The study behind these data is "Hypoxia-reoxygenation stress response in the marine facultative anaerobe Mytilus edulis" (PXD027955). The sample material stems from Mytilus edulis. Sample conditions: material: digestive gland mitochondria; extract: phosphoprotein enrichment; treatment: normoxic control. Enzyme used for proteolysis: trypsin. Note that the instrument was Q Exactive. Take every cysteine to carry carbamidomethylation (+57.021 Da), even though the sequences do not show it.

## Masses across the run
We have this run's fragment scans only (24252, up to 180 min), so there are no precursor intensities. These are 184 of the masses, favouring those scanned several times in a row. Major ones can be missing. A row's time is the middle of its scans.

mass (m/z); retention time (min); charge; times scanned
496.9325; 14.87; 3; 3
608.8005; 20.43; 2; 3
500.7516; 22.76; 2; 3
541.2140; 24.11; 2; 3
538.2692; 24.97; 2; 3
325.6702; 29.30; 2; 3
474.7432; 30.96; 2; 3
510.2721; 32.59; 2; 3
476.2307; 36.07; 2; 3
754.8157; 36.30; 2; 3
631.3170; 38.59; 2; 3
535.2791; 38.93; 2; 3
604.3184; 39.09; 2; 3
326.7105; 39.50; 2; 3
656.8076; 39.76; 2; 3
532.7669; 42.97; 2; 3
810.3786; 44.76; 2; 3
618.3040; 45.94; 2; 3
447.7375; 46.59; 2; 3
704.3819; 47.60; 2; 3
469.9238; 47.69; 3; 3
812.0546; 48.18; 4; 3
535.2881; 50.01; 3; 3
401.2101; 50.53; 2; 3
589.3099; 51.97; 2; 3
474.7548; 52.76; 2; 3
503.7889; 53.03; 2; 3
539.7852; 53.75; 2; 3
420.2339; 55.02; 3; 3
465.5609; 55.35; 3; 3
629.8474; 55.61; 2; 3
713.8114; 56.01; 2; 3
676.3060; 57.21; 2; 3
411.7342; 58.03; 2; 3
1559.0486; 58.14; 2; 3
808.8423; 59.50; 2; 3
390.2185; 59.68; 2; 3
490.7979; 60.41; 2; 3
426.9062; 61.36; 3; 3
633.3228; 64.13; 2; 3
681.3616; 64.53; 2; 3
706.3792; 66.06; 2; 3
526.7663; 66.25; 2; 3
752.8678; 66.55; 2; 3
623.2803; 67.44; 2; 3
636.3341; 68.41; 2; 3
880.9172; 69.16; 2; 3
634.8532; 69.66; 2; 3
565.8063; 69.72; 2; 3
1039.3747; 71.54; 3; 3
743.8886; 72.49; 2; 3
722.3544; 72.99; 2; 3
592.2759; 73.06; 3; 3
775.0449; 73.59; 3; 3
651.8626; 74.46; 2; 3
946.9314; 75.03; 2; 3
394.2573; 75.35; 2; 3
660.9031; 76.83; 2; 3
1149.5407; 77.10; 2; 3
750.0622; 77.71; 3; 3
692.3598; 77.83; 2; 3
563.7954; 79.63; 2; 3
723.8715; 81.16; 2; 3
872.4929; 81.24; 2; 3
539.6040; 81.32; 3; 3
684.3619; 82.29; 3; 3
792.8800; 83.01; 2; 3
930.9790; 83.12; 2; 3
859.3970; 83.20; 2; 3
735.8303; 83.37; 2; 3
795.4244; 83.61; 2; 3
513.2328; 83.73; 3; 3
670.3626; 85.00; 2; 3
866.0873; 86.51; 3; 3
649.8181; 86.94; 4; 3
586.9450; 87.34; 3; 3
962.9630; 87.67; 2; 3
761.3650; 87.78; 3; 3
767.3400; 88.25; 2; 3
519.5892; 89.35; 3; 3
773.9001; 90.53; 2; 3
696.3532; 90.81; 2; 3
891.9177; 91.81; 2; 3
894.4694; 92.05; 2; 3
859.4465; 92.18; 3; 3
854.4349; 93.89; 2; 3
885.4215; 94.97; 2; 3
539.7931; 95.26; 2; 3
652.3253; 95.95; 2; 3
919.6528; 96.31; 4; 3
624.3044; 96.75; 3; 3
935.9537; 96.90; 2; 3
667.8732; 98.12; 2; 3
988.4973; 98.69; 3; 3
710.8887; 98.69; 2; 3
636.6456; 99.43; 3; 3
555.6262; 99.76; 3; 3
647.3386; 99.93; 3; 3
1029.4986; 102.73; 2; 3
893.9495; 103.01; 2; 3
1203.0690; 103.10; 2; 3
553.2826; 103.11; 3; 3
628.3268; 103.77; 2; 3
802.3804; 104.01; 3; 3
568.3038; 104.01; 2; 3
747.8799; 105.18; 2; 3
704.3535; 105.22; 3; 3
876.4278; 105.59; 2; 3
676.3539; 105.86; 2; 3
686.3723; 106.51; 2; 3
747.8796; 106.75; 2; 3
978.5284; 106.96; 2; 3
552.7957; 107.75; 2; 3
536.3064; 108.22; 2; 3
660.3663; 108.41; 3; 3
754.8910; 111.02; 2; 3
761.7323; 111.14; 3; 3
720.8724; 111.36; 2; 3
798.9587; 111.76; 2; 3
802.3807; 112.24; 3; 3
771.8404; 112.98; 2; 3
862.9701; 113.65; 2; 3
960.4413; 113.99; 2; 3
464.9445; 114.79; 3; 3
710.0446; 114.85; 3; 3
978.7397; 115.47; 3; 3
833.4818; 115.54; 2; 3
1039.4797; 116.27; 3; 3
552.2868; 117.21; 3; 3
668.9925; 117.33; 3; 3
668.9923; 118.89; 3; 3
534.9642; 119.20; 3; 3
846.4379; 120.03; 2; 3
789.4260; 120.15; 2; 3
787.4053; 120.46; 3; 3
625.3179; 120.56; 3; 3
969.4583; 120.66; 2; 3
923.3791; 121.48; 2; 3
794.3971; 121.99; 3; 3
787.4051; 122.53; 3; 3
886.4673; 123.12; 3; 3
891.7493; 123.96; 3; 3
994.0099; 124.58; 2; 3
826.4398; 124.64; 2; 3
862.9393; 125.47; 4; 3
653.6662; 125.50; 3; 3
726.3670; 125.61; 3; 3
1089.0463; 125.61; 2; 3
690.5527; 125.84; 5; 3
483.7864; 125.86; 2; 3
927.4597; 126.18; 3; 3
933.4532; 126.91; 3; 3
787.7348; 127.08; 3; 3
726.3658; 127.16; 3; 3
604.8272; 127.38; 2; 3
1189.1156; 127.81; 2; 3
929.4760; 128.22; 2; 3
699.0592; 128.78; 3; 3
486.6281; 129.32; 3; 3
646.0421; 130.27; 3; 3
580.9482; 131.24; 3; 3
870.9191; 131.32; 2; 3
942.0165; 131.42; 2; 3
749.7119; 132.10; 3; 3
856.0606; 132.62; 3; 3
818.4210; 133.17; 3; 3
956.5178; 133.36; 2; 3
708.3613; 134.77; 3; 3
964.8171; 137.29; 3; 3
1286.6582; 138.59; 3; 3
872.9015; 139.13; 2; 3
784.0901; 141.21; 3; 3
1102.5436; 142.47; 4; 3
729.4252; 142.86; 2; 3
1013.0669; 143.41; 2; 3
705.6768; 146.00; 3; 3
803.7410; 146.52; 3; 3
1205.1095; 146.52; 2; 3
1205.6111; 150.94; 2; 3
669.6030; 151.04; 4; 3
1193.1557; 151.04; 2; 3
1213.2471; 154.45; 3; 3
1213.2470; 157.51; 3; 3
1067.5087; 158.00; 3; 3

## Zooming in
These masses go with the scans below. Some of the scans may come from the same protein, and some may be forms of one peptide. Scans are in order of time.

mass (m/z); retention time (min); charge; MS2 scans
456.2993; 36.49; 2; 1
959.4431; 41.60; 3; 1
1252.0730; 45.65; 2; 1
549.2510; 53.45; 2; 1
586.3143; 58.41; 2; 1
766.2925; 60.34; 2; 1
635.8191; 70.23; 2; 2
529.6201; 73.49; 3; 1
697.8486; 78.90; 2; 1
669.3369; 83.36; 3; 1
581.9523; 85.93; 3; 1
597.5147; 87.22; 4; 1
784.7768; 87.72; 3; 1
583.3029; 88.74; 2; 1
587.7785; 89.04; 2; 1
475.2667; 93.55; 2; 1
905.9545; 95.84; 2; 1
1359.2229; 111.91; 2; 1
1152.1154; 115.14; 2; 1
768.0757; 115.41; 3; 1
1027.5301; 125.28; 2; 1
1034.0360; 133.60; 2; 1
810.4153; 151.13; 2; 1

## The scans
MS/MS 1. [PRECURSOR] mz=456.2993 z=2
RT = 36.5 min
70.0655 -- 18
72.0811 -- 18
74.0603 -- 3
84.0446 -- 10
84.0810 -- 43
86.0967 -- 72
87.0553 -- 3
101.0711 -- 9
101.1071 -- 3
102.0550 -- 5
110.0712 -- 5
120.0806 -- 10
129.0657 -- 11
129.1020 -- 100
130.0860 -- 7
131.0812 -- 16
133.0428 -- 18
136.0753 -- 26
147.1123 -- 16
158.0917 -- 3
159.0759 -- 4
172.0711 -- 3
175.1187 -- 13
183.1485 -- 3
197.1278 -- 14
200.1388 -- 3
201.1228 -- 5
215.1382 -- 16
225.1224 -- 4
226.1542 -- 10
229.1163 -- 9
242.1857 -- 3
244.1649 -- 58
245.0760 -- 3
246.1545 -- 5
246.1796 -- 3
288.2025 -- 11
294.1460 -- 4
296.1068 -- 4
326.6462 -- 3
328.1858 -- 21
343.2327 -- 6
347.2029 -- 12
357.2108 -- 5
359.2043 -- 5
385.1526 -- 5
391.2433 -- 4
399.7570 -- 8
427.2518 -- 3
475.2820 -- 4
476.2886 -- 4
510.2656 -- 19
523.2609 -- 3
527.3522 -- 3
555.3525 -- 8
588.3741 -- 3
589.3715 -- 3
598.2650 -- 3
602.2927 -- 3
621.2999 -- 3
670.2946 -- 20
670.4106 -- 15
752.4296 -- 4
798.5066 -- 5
Peak labels:
147.11,y1 +K
244.16,y2 +P
343.23,y3 +V
670.41,y6 +DLV
798.51,y7 +K
399.76,y7^2+
242.19,b2 +IK
357.21,b3 +D
129.10,y1-H2O
130.09,y1-NH3
226.15,y2-H2O
391.24,y7-NH3^2+
328.19,int. DLV
427.25,int. DLVV
70.07,imm. P
72.08,imm. V
84.08,imm. K-NH3
86.10,imm. L/I
101.11,imm. K
Putative IDs:
1. IKDLVVPK: tentative, 50%
2. LKDLVVPK: tentative, 50%
The sequence fits with Ile and with Leu.
From: Lon protease homolog, mitochondrial (MEDL_3219, A0A8S3PXH2)

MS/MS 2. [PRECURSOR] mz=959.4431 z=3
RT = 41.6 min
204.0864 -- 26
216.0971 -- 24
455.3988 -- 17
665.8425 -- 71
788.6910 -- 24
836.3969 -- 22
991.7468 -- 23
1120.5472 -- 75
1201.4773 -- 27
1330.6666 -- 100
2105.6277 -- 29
Peak labels:
836.40,y7
1120.55,y10 +GVQ
1330.67,y12 +PI
665.84,y12^2+
216.10,b2 +TN
1201.48,b11
Putative IDs:
1. TNEDSPEKDGQQSEPIGVQETSKEDK as its M+1 isotope: tentative, 60%
From: Uncharacterized protein (MEDL_55294, A0A8S3UKD8), if the peptide is right

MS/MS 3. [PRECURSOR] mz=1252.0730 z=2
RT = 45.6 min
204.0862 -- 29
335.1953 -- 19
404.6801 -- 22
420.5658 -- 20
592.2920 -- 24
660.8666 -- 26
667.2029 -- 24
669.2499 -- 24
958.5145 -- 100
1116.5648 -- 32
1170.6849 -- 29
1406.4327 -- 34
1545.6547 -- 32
Peak labels:
335.20,y3 +TSK
592.29,y5 +QE
958.51,y9
1545.65,b14
Putative IDs:
1. TNEDSPEKDGQQSEPIGVQETSK: tentative, 60%
From: Uncharacterized protein (MEDL_55294, A0A8S3UKD8), if the peptide is right

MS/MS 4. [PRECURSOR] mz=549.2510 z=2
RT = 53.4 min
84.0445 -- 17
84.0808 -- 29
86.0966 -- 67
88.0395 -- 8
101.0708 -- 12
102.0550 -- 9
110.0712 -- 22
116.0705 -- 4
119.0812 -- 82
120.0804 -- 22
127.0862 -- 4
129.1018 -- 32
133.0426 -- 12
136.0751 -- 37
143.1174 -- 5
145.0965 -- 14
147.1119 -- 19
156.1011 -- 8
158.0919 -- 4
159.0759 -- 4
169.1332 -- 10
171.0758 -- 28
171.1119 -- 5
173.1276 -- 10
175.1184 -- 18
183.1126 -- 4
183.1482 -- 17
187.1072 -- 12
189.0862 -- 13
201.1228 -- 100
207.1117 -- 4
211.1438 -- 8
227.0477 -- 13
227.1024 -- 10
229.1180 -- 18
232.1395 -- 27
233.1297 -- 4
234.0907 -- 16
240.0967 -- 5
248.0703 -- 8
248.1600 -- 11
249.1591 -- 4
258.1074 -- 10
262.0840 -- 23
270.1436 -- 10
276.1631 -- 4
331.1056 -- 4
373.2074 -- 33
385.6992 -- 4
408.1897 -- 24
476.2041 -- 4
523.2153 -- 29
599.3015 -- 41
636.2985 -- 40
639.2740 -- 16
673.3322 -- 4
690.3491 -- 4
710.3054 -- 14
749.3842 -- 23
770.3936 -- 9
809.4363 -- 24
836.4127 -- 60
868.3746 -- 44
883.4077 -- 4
Peak labels:
147.11,y1 +K
248.16,y2 +T
408.19,y3 +C
523.22,y4 +D
636.30,y5 +L
749.38,y6 +L
836.41,y7 +S
262.08,b2 +TC
129.10,y1-H2O
331.11,b3-H2O
234.09,a2
84.08,imm. K-NH3
86.10,imm. L/I
88.04,imm. D
133.04,imm. C(cam)
Putative IDs:
1. TCSLLDCTK: firm, 99%
From: Uncharacterized protein (MEDL_55294, A0A8S3UKD8)

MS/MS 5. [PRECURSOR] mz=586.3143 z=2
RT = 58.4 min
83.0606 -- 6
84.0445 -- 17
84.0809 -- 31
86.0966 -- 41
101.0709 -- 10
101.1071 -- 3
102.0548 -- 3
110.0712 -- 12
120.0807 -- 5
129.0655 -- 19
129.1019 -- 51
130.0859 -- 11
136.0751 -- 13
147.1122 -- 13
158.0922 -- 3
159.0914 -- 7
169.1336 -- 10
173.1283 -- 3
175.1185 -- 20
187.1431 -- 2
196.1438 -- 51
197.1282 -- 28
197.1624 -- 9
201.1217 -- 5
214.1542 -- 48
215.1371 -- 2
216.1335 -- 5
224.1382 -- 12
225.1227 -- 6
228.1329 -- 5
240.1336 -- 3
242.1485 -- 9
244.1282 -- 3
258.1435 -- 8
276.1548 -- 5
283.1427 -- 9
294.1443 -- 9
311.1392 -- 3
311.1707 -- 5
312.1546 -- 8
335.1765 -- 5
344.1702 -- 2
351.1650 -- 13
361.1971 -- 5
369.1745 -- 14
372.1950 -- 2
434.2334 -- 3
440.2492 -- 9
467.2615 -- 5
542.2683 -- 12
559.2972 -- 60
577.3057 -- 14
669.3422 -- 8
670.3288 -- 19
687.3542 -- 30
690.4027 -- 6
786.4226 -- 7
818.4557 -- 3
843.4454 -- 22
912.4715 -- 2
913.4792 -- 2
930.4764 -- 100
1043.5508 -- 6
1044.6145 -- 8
Peak labels:
175.12,y1 +R
361.20,y2 +W
559.30,y4 +PT
687.35,y5 +Q
786.42,y6 +V
843.45,y7 +G
930.48,y8 +S
1043.55,y9 +I
242.15,b2 +QI
158.09,y1-NH3
344.17,y2-NH3
542.27,y4-NH3
669.34,y5-H2O
670.33,y5-NH3
335.18,y5-H2O^2+
912.47,y8-H2O
224.14,b2-H2O
225.12,b2-NH3
311.17,b3-H2O
312.15,b3-NH3
369.17,b4-NH3
467.26,b5-H2O
101.07,a1
214.15,a2
577.31,p-H2O^2+
173.13,int. IS-CO
201.12,int. IS
228.13,int. VQ
240.13,int. ISG-H2O
244.13,int. SGV
258.14,int. ISG
84.04,imm. Q-NH3
86.10,imm. L/I
159.09,imm. W
913.48,y8-H2O 13C
Putative IDs:
1. QISGVQPTWR: firm, 99%
From: Large ribosomal subunit protein mL38 (MEDL_59263, A0A8S3UYT4)

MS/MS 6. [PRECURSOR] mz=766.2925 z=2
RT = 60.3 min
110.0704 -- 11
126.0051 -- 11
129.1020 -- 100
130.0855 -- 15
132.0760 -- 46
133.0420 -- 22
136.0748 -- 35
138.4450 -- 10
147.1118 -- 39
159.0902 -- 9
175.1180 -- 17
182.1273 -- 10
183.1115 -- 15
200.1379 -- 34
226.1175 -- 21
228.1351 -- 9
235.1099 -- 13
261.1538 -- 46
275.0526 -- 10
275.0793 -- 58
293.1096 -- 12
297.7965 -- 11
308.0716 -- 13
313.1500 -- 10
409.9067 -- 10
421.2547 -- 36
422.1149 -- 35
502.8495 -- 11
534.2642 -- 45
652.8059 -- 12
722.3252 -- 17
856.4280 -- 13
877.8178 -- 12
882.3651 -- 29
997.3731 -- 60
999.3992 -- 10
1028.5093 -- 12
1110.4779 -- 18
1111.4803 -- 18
Peak labels:
147.11,y1 +K
261.15,y2 +N
534.26,y4 +CL
722.33,y6 +GM
882.37,y7 +C
997.37,y8 +D
1110.48,y9 +L
275.08,b2 +NC
422.11,b3 +M[Oxidation]
129.10,y1-H2O
130.09,y1-NH3
133.04,imm. C(cam)
1111.48,y9 13C
Putative IDs:
1. NCM[Oxidation]LDCGMCLNK: firm, 99%
From: Uncharacterized protein (MEDL_55294, A0A8S3UKD8)

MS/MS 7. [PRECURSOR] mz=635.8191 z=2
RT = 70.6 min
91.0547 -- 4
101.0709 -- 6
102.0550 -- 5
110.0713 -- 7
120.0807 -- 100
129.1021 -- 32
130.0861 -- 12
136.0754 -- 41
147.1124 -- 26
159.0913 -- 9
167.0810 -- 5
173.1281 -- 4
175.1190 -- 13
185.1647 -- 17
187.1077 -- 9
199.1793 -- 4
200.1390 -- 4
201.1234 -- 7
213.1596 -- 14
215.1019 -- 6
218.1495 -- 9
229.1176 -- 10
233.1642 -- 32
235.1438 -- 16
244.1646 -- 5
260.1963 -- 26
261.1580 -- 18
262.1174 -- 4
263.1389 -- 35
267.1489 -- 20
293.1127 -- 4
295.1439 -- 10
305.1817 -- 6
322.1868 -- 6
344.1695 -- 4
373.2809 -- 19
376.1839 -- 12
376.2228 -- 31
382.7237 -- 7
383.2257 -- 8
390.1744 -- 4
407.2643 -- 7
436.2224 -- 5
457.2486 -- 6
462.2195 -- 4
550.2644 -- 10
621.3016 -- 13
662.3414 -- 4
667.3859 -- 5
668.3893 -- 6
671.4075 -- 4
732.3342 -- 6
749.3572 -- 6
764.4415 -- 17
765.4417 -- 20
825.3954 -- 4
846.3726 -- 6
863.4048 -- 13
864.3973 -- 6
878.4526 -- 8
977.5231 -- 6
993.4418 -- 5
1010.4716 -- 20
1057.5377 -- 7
Peak labels:
147.11,y1 +K
218.15,y2 +A
305.18,y3 +S
436.22,y4 +M
550.26,y5 +N
621.30,y6 +A
749.36,y7 +Q
863.40,y8 +N
1010.47,y9 +F
261.16,b2 +IF
129.10,y1-H2O
130.09,y1-NH3
200.14,y2-H2O
201.12,y2-NH3
732.33,y7-NH3
846.37,y8-NH3
993.44,y9-NH3
233.16,a2
390.17,int. FNQ
101.07,imm. Q
120.08,imm. F
Putative IDs:
1. IFFNQANMSAK: firm, 99%
From: methylcrotonoyl-CoA carboxylase (MEDL_20769, A0A8S3RI43)

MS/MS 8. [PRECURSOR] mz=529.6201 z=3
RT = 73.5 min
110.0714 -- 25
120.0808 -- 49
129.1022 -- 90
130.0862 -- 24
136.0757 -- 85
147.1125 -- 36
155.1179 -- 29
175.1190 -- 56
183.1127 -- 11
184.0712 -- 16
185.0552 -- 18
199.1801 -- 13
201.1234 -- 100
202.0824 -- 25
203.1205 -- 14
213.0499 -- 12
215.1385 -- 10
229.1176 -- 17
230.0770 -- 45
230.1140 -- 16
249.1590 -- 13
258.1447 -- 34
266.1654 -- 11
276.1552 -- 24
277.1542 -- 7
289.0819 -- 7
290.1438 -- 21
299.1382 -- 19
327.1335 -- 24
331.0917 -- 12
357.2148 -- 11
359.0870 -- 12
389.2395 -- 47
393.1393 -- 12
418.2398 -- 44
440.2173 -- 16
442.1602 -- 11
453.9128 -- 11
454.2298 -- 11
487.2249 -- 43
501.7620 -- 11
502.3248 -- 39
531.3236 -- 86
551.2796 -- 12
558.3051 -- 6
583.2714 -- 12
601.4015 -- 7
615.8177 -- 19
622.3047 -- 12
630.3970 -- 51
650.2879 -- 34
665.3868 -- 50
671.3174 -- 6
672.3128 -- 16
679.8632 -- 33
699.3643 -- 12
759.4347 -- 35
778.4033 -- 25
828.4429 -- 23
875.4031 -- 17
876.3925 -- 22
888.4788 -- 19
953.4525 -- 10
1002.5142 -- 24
Peak labels:
175.12,y1 +R
290.14,y2 +D
418.24,y3 +K
531.32,y4 +L
266.17,y4^2+
630.40,y5 +V
759.43,y6 +E
888.48,y7 +E
1002.51,y8 +N
501.76,y8^2+
558.31,y9^2+ +L
615.82,y10^2+ +D
679.86,y11^2+ +K
229.12,b2 +DI
357.21,b3 +K
699.36,b6 +DLN
454.23,b4-H2O
201.12,a2
Putative IDs:
1. DIKDLNEEVLKDR: firm, 99%
From: Large ribosomal subunit protein mL38 (MEDL_59263, A0A8S3UYT4)

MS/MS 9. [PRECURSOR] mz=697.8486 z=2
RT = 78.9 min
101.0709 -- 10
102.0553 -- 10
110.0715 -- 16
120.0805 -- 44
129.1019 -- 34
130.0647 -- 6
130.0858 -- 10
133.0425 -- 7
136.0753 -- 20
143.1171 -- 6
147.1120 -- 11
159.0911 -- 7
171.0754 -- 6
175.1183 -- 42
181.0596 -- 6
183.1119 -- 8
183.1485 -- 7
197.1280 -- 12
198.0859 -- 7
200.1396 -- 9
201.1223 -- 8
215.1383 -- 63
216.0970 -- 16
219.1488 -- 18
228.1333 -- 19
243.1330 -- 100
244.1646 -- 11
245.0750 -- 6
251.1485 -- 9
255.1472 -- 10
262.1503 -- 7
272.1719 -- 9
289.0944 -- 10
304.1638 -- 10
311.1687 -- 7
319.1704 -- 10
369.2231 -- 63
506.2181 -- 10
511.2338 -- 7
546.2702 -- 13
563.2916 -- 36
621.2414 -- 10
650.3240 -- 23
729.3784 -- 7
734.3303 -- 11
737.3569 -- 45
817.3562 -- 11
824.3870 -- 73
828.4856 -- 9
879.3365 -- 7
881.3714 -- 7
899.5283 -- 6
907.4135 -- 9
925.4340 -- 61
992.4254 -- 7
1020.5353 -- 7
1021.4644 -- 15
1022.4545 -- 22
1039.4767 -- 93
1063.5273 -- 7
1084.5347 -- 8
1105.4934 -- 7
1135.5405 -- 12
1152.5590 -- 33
Peak labels:
175.12,y1 +R
262.15,y2 +S
319.17,y3 +G
563.29,y5 +PF
650.32,y6 +S
737.36,y7 +S
824.39,y8 +S
925.43,y9 +T
1039.48,y10 +N
1152.56,y11 +I
243.13,b2 +LE
546.27,y5-NH3
1021.46,y10-H2O
1022.45,y10-NH3
511.23,y10-H2O^2+
1135.54,y11-NH3
215.14,a2
198.09,int. NT-H2O
200.14,int. IN-CO
216.10,int. NT
228.13,int. IN
102.06,imm. E
120.08,imm. F
Putative IDs:
1. LEINTSSSPFGSR: firm, 99%
From: CTP synthase (MEDL_62111, A0A8S3V6Z6)

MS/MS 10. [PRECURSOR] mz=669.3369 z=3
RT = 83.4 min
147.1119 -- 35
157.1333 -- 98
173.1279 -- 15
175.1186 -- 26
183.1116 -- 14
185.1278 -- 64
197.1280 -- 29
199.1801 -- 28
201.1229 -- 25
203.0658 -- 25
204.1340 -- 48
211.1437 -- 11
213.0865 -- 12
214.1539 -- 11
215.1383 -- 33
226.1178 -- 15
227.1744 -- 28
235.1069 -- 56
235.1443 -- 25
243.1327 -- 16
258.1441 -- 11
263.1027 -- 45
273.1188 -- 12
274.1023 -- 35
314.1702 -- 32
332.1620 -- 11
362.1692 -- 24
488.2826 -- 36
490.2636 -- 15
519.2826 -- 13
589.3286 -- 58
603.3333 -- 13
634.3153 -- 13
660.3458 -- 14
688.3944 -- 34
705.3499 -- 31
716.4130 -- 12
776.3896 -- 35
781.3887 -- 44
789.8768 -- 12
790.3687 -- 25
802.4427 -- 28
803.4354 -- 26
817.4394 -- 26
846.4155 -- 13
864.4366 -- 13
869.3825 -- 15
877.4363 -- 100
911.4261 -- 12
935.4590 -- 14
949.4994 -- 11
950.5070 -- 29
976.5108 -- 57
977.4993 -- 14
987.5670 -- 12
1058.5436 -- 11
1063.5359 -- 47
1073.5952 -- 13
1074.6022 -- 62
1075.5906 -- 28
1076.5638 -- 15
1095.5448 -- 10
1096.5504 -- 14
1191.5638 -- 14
Peak labels:
147.11,y1 +K
204.13,y2 +G
488.28,y5 +GNL
589.33,y6 +T
688.39,y7 +V
817.44,y8 +E
1191.56,y12
789.88,y16^2+
846.42,y17^2+ +I
185.13,b2 +AL
314.17,b3 +E
157.13,a2
258.14,int. IGS
273.12,int. TGN
Putative IDs:
1. ALEIGSDKDGAMEVTGNLGK as its M+1 isotope: firm, 99%
From: Lon protease homolog, mitochondrial (MEDL_3219, A0A8S3PXH2)

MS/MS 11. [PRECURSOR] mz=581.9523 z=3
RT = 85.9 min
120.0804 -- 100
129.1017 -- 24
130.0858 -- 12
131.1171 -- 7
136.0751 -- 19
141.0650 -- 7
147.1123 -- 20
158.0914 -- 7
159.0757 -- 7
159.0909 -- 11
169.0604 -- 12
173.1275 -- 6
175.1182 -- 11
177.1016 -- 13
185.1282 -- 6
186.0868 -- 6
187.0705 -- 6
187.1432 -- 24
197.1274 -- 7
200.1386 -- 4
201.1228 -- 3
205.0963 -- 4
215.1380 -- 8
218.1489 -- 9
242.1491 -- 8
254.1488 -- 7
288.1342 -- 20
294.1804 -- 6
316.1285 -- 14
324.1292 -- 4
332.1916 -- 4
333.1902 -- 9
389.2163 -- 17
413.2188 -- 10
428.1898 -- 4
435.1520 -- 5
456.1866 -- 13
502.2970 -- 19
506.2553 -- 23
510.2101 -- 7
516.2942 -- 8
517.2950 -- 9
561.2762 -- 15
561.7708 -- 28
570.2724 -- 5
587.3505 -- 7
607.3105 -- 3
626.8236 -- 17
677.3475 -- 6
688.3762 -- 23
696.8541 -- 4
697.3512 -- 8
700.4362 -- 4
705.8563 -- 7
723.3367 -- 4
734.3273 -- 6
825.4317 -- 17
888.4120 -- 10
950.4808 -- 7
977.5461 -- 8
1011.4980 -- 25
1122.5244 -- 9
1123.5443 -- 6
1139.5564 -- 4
Peak labels:
147.11,y1 +K
218.15,y2 +A
332.19,y3 +N
389.22,y4 +G
502.30,y5 +L
688.38,y6 +W
825.43,y7 +H
413.22,y7^2+
1011.50,y9 +GE
506.26,y9^2+
1139.56,y10 +Q
626.82,y11^2+ +L
677.35,y12^2+ +T
705.86,y13^2+ +G
187.07,b2 +EG
129.10,y1-H2O
130.09,y1-NH3
200.14,y2-H2O
201.12,y2-NH3
1122.52,y10-NH3
561.28,y10-H2O^2+
561.77,y10-NH3^2+
696.85,y13-H2O^2+
697.35,y13-NH3^2+
169.06,b2-H2O
316.13,b3-H2O
159.08,a2
158.09,int. QG-CO
177.10,int. GF-CO
186.09,int. QG
187.14,int. TL-CO
197.13,int. TL-H2O
205.10,int. GF
215.14,int. TL
242.15,int. LQ
324.13,int. GEH
510.21,int. GEHW
120.08,imm. F
159.09,imm. W
Putative IDs:
1. EGFGTLQGEHWLGNAK: firm, 99%
From: Fibrinogen-related protein 2 (E7CIB4)

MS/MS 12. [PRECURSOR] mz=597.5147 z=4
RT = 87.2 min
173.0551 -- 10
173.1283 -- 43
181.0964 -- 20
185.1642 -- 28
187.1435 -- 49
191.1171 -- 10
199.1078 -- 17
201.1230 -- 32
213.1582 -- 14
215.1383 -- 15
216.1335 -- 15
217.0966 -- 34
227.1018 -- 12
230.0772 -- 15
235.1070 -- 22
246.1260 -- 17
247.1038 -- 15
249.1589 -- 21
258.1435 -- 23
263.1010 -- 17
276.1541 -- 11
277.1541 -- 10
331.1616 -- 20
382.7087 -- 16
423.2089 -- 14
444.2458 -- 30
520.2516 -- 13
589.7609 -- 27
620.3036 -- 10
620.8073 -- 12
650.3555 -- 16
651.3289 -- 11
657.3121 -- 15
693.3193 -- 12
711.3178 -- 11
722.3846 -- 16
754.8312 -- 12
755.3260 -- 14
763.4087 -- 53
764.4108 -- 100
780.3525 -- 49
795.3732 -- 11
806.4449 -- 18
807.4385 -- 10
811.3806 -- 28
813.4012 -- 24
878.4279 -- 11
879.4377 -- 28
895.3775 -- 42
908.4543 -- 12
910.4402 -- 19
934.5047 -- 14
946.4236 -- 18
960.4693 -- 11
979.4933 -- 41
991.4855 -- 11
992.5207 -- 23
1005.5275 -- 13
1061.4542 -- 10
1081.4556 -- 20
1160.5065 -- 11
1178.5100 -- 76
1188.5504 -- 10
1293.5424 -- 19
Peak labels:
276.15,y2 +EK
693.32,y5 +CKE
780.35,y6 +S
895.38,y7 +D
1081.46,y8 +W
1178.51,y9 +P
589.76,y9^2+
1293.54,y10 +D
711.32,y11^2+ +K
754.83,y12^2+ +S
811.38,y13^2+ +L
263.10,b2 +FD
258.14,y2-H2O
1160.51,y9-H2O
235.11,a2
230.08,int. DGG
331.16,int. SKD
444.25,int. LSKD
755.33,y12^2+ 13C
Putative IDs:
1. FDGGDCILSKDPWDSCKEEK as its M+1 isotope: firm, 99%
From: a variant or close relative of Uncharacterized protein (MEDL_55294, A0A8S3UKD8)

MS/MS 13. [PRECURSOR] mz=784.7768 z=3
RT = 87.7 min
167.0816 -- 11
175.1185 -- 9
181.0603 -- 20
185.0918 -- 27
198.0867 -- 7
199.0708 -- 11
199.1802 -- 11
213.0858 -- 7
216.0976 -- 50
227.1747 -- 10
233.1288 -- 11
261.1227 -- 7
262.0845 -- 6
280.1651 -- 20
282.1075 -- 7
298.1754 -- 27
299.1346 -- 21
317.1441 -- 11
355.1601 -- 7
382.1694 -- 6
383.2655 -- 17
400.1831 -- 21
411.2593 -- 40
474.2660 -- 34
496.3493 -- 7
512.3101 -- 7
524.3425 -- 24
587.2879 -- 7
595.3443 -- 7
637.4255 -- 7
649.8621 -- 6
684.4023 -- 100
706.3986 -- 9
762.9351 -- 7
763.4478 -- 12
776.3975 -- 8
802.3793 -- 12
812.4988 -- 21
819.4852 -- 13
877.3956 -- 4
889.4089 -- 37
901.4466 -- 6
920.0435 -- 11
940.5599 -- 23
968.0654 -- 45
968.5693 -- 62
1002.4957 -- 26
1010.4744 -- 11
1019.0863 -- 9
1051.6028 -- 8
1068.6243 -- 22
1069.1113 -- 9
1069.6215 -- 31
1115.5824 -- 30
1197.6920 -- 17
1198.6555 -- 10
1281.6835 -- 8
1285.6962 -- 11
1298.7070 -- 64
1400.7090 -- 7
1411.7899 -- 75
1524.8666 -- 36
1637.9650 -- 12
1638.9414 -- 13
Peak labels:
175.12,y1 +R
474.27,y4 +PTT
684.40,y6 +PL
812.50,y7 +K
940.56,y8 +Q
1068.62,y9 +Q
1298.71,y11 +TE
649.86,y11^2+
1411.79,y12 +I
706.40,y12^2+
1524.87,y13 +I
762.94,y13^2+
1637.97,y14 +L
819.49,y14^2+
968.07,y17^2+ +PSL
1069.11,y19^2+ +TT
216.10,b2 +SQ
317.14,b3 +T
1051.60,y9-NH3
1281.68,y11-NH3
198.09,b2-H2O
199.07,b2-NH3
299.13,b3-H2O
400.18,b4-H2O
167.08,int. PS-H2O
185.09,int. PS
199.18,int. LL-CO
227.17,int. LL
280.17,int. PSL-H2O
298.18,int. PSL
411.26,int. PSLL
524.34,int. PSLLI
637.43,int. PSLLII
968.57,y17^2+ 13C
Putative IDs:
1. SQTTPSLLIITEQQKPLPTTR: firm, 99%
From: Uncharacterized protein (MEDL_55294, A0A8S3UKD8)

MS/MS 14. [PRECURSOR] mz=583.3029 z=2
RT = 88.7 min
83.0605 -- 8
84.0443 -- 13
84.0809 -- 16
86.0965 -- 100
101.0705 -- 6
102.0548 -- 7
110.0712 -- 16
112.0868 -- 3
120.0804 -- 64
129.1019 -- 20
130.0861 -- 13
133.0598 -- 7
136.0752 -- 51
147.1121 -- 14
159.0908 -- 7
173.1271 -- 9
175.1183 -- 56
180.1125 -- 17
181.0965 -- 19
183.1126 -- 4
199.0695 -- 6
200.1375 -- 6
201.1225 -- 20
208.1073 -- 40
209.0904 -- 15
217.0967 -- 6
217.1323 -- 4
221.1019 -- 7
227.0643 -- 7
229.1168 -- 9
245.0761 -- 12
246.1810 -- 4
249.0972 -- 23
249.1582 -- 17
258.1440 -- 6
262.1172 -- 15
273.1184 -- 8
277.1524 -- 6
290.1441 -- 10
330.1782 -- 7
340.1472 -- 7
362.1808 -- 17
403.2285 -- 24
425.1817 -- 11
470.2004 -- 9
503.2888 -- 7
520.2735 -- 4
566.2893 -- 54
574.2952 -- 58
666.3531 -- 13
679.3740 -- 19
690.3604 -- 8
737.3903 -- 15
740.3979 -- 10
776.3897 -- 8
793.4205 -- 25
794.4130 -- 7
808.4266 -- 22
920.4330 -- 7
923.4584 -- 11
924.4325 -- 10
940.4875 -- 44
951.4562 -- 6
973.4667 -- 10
Peak labels:
175.12,y1 +R
290.14,y2 +D
403.23,y3 +L
566.29,y4 +Y
679.37,y5 +L
793.42,y6 +N
940.49,y7 +F
273.12,y2-NH3
776.39,y6-NH3
923.46,y7-NH3
208.11,b2-H2O
209.09,b2-NH3
470.20,b4-NH3
973.47,b8-H2O
101.07,a1
574.30,p-H2O^2+
201.12,int. LD-CO
229.12,int. LD
249.16,int. LY-CO
262.12,int. FN
277.15,int. LY
84.04,imm. Q-NH3
86.10,imm. L/I
112.09,imm. R-NH3
120.08,imm. F
136.08,imm. Y
Putative IDs:
1. QPFNLYLDR: firm, 99%
From: Large ribosomal subunit protein mL38 (MEDL_59263, A0A8S3UYT4)

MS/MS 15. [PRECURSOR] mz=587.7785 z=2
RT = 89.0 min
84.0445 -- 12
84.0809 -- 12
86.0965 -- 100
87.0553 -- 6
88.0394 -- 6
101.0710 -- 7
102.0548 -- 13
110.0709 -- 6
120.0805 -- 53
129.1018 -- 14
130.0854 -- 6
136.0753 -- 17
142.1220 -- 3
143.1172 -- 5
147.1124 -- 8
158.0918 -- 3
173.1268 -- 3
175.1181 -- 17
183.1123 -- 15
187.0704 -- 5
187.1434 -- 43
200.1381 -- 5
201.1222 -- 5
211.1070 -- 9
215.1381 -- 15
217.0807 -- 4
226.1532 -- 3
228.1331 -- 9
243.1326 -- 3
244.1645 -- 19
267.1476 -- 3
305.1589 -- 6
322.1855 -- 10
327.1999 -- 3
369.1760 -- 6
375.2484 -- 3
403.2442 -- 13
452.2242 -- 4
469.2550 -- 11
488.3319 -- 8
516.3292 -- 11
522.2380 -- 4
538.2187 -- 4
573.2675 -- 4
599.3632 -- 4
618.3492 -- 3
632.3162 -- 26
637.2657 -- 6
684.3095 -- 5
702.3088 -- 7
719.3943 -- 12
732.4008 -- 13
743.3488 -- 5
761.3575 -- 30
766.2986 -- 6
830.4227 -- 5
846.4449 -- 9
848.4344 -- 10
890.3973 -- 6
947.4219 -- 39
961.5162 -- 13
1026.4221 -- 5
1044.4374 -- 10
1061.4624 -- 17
Peak labels:
175.12,y1 +R
322.19,y2 +F
469.26,y3 +F
632.32,y4 +Y
761.36,y5 +E
890.40,y6 +E
947.42,y7 +G
1061.46,y8 +N
228.13,b2 +LN
158.09,y1-NH3
305.16,y2-NH3
452.22,y3-NH3
743.35,y5-H2O
1044.44,y8-NH3
211.11,b2-NH3
200.14,a2
187.07,int. GE
84.04,imm. E-H2O
86.10,imm. L/I
87.06,imm. N
102.05,imm. E
120.08,imm. F
136.08,imm. Y
Putative IDs:
1. LNGEEYFFR: firm, 99%
From: Fibrinogen-related protein 2 (E7CIB4)
Probably mixed in: RVFITDNFEDM[Oxidation]MPK, 3+, precursor 586.94. Ions: y1 147.11, y2 244.16, b3 403.24, b4 516.33, y4 522.24, y5 637.27, b6 732.40, b7 846.44

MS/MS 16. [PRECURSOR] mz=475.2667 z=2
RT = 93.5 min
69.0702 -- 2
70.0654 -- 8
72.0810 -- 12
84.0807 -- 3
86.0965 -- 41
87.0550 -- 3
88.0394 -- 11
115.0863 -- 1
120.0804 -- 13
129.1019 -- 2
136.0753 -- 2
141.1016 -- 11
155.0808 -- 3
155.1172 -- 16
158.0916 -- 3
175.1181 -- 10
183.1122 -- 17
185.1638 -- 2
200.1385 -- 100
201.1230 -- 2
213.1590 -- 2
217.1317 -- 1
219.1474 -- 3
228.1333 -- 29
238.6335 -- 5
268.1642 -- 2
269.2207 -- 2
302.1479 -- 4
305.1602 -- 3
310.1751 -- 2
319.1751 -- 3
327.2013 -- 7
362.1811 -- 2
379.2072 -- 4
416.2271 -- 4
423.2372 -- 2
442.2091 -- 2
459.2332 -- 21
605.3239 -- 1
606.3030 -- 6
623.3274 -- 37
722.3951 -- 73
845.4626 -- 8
Peak labels:
175.12,y1 +R
379.21,y3 +GF
238.63,y4^2+ +P
623.33,y5 +F
722.40,y6 +V
228.13,b2 +NI
327.20,b3 +V
158.09,y1-NH3
305.16,y2-NH3
362.18,y3-NH3
459.23,y4-NH3
606.30,y5-NH3
310.18,b3-NH3
87.06,a1
200.14,a2
155.08,int. PG
185.16,int. IV-CO
213.16,int. IV
302.15,int. FPG
70.07,imm. P
72.08,imm. V
86.10,imm. L/I
120.08,imm. F
Putative IDs:
1. NIVFPGFR: firm, 99%
From: Lon protease homolog, mitochondrial (MEDL_3219, A0A8S3PXH2)

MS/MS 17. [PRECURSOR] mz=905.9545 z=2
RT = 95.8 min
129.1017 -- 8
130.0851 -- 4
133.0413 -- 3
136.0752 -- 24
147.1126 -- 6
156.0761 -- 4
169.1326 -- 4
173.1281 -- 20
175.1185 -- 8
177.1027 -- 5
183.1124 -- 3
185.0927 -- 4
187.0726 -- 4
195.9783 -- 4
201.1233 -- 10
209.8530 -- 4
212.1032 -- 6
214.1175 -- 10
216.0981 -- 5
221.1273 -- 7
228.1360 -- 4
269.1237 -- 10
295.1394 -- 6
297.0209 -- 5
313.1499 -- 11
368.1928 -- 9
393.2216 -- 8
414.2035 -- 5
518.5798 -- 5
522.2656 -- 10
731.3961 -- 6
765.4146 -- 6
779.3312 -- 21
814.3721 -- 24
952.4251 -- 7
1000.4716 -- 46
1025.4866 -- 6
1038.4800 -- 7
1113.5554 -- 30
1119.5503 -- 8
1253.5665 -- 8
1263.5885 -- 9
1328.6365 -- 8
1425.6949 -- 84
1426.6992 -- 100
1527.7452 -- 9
Peak labels:
175.12,y1 +R
393.22,y3 +FA
522.27,y4 +E
814.37,y6 +YE
1000.47,y8 +SV
1113.56,y9 +L
1328.64,y11 +SQ
1425.69,y12 +P
214.12,b3 +VGG
368.19,b5-H2O
129.10,a2
173.13,int. LS-CO
183.11,int. LS-H2O
185.09,int. PS
201.12,int. LS
216.10,int. SQ
295.14,int. PSQ-H2O
313.15,int. PSQ
136.08,imm. Y
1426.70,y12 13C
Putative IDs:
1. VGGATPSQLSVYEEFAR: firm, 99%
From: CNOT1 (MEDL_44044, A0A8S3TC05)

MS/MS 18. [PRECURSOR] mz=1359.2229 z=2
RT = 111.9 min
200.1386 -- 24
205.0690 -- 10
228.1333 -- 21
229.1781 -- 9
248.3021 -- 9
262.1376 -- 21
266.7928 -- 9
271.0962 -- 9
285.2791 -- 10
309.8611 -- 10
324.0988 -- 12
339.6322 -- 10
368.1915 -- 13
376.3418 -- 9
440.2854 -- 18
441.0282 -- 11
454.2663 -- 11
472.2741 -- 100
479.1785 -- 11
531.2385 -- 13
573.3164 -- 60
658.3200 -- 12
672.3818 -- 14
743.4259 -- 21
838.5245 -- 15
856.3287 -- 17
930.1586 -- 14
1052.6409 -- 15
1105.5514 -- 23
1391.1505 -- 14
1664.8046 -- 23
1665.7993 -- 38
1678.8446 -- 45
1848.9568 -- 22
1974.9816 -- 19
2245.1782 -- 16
Peak labels:
262.14,y2 +DK
472.27,y4 +PI
573.32,y5 +T
672.38,y6 +V
743.43,y7 +A
1052.64,y10 +PLV
228.13,b2 +NI
1664.80,b15
2245.18,b21
454.27,y4-H2O
368.19,b4-H2O
200.14,a2
1665.80,b15 13C
Putative IDs:
1. NISALELQAVHTEEEPLVAVTPIDK as its M+1 isotope: good, 85%
From: Uncharacterized protein (MEDL_55294, A0A8S3UKD8)

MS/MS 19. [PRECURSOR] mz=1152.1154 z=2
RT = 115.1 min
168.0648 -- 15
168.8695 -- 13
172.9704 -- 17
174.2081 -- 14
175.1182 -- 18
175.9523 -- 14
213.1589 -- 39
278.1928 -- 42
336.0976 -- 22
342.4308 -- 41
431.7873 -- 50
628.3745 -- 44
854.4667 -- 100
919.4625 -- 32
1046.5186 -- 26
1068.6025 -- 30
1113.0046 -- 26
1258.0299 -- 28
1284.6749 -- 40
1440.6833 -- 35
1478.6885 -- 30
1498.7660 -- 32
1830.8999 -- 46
Peak labels:
175.12,y1 +R
628.37,y5
854.47,y7 +PE
1068.60,y9 +TI
1284.67,y11 +TD
213.16,b2 +VL
919.46,b8
Putative IDs:
1. VLFICTANVTDTIPEPLKDR as its M+1 isotope: fair, 65%
2. VLFICTAN[Deamidated]VTDTIPEPLKDR: speculative, 25%
Either deamidation, or the instrument picked a heavier isotope.
From: Lon protease homolog, mitochondrial (MEDL_3219, A0A8S3PXH2)

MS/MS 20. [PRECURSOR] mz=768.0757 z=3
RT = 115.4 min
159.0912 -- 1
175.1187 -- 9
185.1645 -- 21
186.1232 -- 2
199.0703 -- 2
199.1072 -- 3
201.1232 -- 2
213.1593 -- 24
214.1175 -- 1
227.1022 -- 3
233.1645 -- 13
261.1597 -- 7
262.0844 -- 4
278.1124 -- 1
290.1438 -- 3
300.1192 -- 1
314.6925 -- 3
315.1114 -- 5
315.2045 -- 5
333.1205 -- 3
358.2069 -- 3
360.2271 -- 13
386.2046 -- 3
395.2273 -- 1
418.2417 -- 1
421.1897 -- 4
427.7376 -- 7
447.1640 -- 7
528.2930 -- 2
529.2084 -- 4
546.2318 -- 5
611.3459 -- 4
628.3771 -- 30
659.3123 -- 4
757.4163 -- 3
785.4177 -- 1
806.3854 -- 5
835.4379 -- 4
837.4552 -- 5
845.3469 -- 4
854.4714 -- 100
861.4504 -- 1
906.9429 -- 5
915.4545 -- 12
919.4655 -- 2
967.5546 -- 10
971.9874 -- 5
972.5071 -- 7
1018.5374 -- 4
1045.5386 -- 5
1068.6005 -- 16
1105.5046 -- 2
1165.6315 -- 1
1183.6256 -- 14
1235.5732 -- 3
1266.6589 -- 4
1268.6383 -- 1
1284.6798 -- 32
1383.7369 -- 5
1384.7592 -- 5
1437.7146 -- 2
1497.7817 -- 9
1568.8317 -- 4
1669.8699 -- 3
Peak labels:
175.12,y1 +R
290.14,y2 +D
418.24,y3 +K
628.38,y5 +PL
314.69,y5^2+
757.42,y6 +E
854.47,y7 +P
427.74,y7^2+
967.55,y8 +I
1068.60,y9 +T
1183.63,y10 +D
1284.68,y11 +T
1383.74,y12 +V
1497.78,y13 +N
1568.83,y14 +A
1669.87,y15 +T
835.44,y15^2+
915.45,y16^2+ +C
971.99,y17^2+ +I
1045.54,y18^2+ +F
213.16,b2 +VL
360.23,b3 +F
919.47,b8
1018.54,b9 +V
611.35,y5-NH3
837.46,y7-NH3
1165.63,y10-H2O
1266.66,y11-H2O
906.94,y16-NH3^2+
185.16,a2
186.12,int. NV-CO
199.11,int. PE-CO
201.12,int. VT
214.12,int. NV
227.10,int. PE
233.16,int. LF-CO
261.16,int. LF
262.08,int. CT
315.11,int. CTA-H2O
333.12,int. CTA
386.20,int. TANV
421.19,int. FIC
447.16,int. CTAN
Putative IDs:
1. VLFICTANVTDTIPEPLKDR: firm, 99%
From: Lon protease homolog, mitochondrial (MEDL_3219, A0A8S3PXH2)

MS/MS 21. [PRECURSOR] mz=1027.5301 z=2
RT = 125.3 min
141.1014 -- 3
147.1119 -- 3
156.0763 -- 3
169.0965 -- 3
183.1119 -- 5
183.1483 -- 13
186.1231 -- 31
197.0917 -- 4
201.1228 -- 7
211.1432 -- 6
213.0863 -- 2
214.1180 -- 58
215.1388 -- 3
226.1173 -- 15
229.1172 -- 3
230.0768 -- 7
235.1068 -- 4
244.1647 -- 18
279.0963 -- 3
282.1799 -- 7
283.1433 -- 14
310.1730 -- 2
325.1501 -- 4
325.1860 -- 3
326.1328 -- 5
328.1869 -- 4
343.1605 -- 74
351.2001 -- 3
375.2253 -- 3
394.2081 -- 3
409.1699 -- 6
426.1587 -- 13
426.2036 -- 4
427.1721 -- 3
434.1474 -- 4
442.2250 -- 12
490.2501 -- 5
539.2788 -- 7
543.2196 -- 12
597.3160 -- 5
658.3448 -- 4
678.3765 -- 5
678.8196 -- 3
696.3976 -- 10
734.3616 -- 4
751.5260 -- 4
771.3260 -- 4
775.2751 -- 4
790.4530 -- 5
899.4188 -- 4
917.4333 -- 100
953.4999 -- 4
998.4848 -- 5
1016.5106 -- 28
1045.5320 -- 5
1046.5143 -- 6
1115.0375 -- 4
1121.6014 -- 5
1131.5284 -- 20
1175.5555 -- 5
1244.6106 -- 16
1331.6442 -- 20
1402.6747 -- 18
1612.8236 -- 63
Peak labels:
147.11,y1 +K
375.23,y3 +VE
490.25,y4 +D
917.43,y8
1016.51,y9 +V
1131.53,y10 +D
1244.61,y11 +I
1331.64,y12 +S
1402.67,y13 +A
1612.82,y15 +PI
214.12,b2 +NV
343.16,b3 +E
442.23,b4 +V
539.28,b5 +P
899.42,y8-H2O
998.48,y9-H2O
197.09,b2-NH3
325.15,b3-H2O
326.13,b3-NH3
186.12,a2
183.11,int. SI-H2O
183.15,int. PI-CO
201.12,int. SI
211.14,int. PI
229.12,int. VE
282.18,int. PIA
310.17,int. VEV-H2O
328.19,int. VEV
543.22,int. PSGWD
Putative IDs:
1. NVEVPIASIDVPSGWDVEK: firm, 99%
From: NAD(P)H-hydrate epimerase (MEDL_46147, A0A8S3TXE1)

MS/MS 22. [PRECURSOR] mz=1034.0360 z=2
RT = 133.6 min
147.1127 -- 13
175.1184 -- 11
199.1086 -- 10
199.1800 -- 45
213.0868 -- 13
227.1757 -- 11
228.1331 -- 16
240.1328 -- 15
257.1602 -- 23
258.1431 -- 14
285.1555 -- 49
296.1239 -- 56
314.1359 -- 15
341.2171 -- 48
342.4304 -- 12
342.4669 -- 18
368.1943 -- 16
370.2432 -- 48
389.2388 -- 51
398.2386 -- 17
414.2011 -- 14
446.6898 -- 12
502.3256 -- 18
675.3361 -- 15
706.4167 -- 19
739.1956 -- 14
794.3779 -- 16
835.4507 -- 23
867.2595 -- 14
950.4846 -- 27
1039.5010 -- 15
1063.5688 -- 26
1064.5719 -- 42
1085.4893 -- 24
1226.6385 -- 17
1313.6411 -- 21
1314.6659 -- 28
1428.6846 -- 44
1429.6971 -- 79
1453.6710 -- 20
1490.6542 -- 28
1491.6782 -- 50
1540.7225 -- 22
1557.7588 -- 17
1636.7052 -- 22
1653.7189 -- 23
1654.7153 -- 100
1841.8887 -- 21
Peak labels:
147.11,y1 +K
389.24,y3 +LE
502.33,y4 +L
706.42,y6 +GF
835.45,y7 +E
950.48,y8 +D
1063.57,y9 +L
1226.64,y10 +Y
1313.64,y11 +S
1428.68,y12 +D
227.18,b2 +IL
341.22,b4 +GG
398.24,b5 +G
258.14,y2-H2O
199.18,a2
370.24,a5
228.13,int. LGG
285.16,int. LGGG
414.20,int. GLQD
Putative IDs:
1. ILGGGLQDSYLDEGFLLEK: firm, 99%
From: T-complex protein 1 subunit beta (MEDL_12090, A0A8S3QKL6)

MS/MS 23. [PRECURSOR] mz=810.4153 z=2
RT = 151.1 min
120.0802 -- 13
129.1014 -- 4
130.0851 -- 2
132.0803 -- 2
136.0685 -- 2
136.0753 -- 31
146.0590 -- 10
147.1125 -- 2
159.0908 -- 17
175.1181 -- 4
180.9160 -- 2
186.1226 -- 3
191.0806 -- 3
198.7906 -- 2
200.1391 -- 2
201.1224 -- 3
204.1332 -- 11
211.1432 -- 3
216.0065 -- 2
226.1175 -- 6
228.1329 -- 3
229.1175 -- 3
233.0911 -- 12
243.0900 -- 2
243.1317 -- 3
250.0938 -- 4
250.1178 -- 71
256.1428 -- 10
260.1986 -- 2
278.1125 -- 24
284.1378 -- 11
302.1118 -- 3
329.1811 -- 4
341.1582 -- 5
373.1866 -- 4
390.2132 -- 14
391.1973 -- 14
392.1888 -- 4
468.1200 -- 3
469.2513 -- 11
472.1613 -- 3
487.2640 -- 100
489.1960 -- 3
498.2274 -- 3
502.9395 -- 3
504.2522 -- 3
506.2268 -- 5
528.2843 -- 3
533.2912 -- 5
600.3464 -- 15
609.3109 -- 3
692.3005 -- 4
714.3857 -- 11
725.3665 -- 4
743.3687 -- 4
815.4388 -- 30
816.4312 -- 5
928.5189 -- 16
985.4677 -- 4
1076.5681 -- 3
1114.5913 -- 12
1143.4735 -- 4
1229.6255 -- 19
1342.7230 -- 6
Peak labels:
147.11,y1 +K
204.13,y2 +G
390.21,y3 +W
487.26,y4 +P
600.35,y5 +L
714.39,y6 +N
815.44,y7 +T
928.52,y8 +L
1114.59,y9 +W
1229.63,y10 +D
1342.72,y11 +L
278.11,b2 +NY
391.20,b3 +L
506.23,b4 +D
692.30,b5 +W
129.10,y1-H2O
130.09,y1-NH3
186.12,y2-H2O
469.25,y4-H2O
373.19,b3-H2O
489.20,b4-NH3
250.12,a2
200.14,int. NL-CO
201.12,int. LD-CO
211.14,int. LP
228.13,int. NL
229.12,int. LD
256.14,int. PW-CO
284.14,int. PW
302.11,int. DW
329.18,int. LTN
341.16,int. PWG
136.08,imm. Y
159.09,imm. W
Putative IDs:
1. NYLDWLTNLPWGK: firm, 99%
From: Lon protease homolog, mitochondrial (MEDL_3219, A0A8S3PXH2)

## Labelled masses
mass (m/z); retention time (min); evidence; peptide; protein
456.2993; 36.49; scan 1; IKDLVVPK (I or L uncertain); Lon protease homolog, mitochondrial (A0A8S3PXH2)
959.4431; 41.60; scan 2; TNEDSPEKDGQQSEPIGVQETSKEDK as its M+1 isotope (uncertain); Uncharacterized protein (A0A8S3UKD8), if the peptide is right
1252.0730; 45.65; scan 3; TNEDSPEKDGQQSEPIGVQETSK (uncertain); Uncharacterized protein (A0A8S3UKD8), if the peptide is right
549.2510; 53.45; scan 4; TCSLLDCTK; Uncharacterized protein (A0A8S3UKD8)
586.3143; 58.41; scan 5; QISGVQPTWR; Large ribosomal subunit protein mL38 (A0A8S3UYT4)
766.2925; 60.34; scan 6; NCM[Oxidation]LDCGMCLNK; Uncharacterized protein (A0A8S3UKD8)
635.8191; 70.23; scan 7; IFFNQANMSAK; methylcrotonoyl-CoA carboxylase (A0A8S3RI43)
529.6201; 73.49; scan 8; DIKDLNEEVLKDR; Large ribosomal subunit protein mL38 (A0A8S3UYT4)
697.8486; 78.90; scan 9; LEINTSSSPFGSR; CTP synthase (A0A8S3V6Z6)
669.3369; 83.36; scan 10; ALEIGSDKDGAMEVTGNLGK as its M+1 isotope; Lon protease homolog, mitochondrial (A0A8S3PXH2)
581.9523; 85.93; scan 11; EGFGTLQGEHWLGNAK; Fibrinogen-related protein 2 (E7CIB4)
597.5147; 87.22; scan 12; FDGGDCILSKDPWDSCKEEK as its M+1 isotope; a variant or close relative of Uncharacterized protein (A0A8S3UKD8)
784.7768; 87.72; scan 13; SQTTPSLLIITEQQKPLPTTR; Uncharacterized protein (A0A8S3UKD8)
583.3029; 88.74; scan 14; QPFNLYLDR; Large ribosomal subunit protein mL38 (A0A8S3UYT4)
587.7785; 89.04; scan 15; LNGEEYFFR; Fibrinogen-related protein 2 (E7CIB4)
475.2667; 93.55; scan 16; NIVFPGFR; Lon protease homolog, mitochondrial (A0A8S3PXH2)
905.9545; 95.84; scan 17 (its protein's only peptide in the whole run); VGGATPSQLSVYEEFAR; CNOT1 (A0A8S3TC05) (rests on one peptide)
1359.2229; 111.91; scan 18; NISALELQAVHTEEEPLVAVTPIDK as its M+1 isotope; Uncharacterized protein (A0A8S3UKD8)
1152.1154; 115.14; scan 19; VLFICTANVTDTIPEPLKDR as its M+1 isotope (uncertain); Lon protease homolog, mitochondrial (A0A8S3PXH2)
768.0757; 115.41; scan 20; VLFICTANVTDTIPEPLKDR; Lon protease homolog, mitochondrial (A0A8S3PXH2)
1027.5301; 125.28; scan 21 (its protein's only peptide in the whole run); NVEVPIASIDVPSGWDVEK; NAD(P)H-hydrate epimerase (A0A8S3TXE1) (rests on one peptide)
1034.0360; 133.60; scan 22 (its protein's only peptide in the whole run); ILGGGLQDSYLDEGFLLEK; T-complex protein 1 subunit beta (A0A8S3QKL6) (rests on one peptide)
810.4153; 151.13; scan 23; NYLDWLTNLPWGK; Lon protease homolog, mitochondrial (A0A8S3PXH2)

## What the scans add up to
- Scans 1, 10, 16, 19, 20 and 23: 5 peptides of Lon protease homolog, mitochondrial (MEDL_3219, A0A8S3PXH2). These scans cover residues 175-182, 518-525, 553-565, 726-745 and 880-899 of its 1042 residues.
- Scans 4, 6, 12, 13 and 18: 5 peptides of Uncharacterized protein (MEDL_55294, A0A8S3UKD8) or of its close relatives. Scans 2 and 3 may belong here too.
- Scans 5, 8 and 14: 3 peptides of Large ribosomal subunit protein mL38 (MEDL_59263, A0A8S3UYT4). These scans cover residues 329-337, 340-352 and 377-386 of its 408 residues.
- Scans 11 and 15: 2 peptides of Fibrinogen-related protein 2 (E7CIB4). These scans cover residues 75-83 and 90-105 of its 241 residues.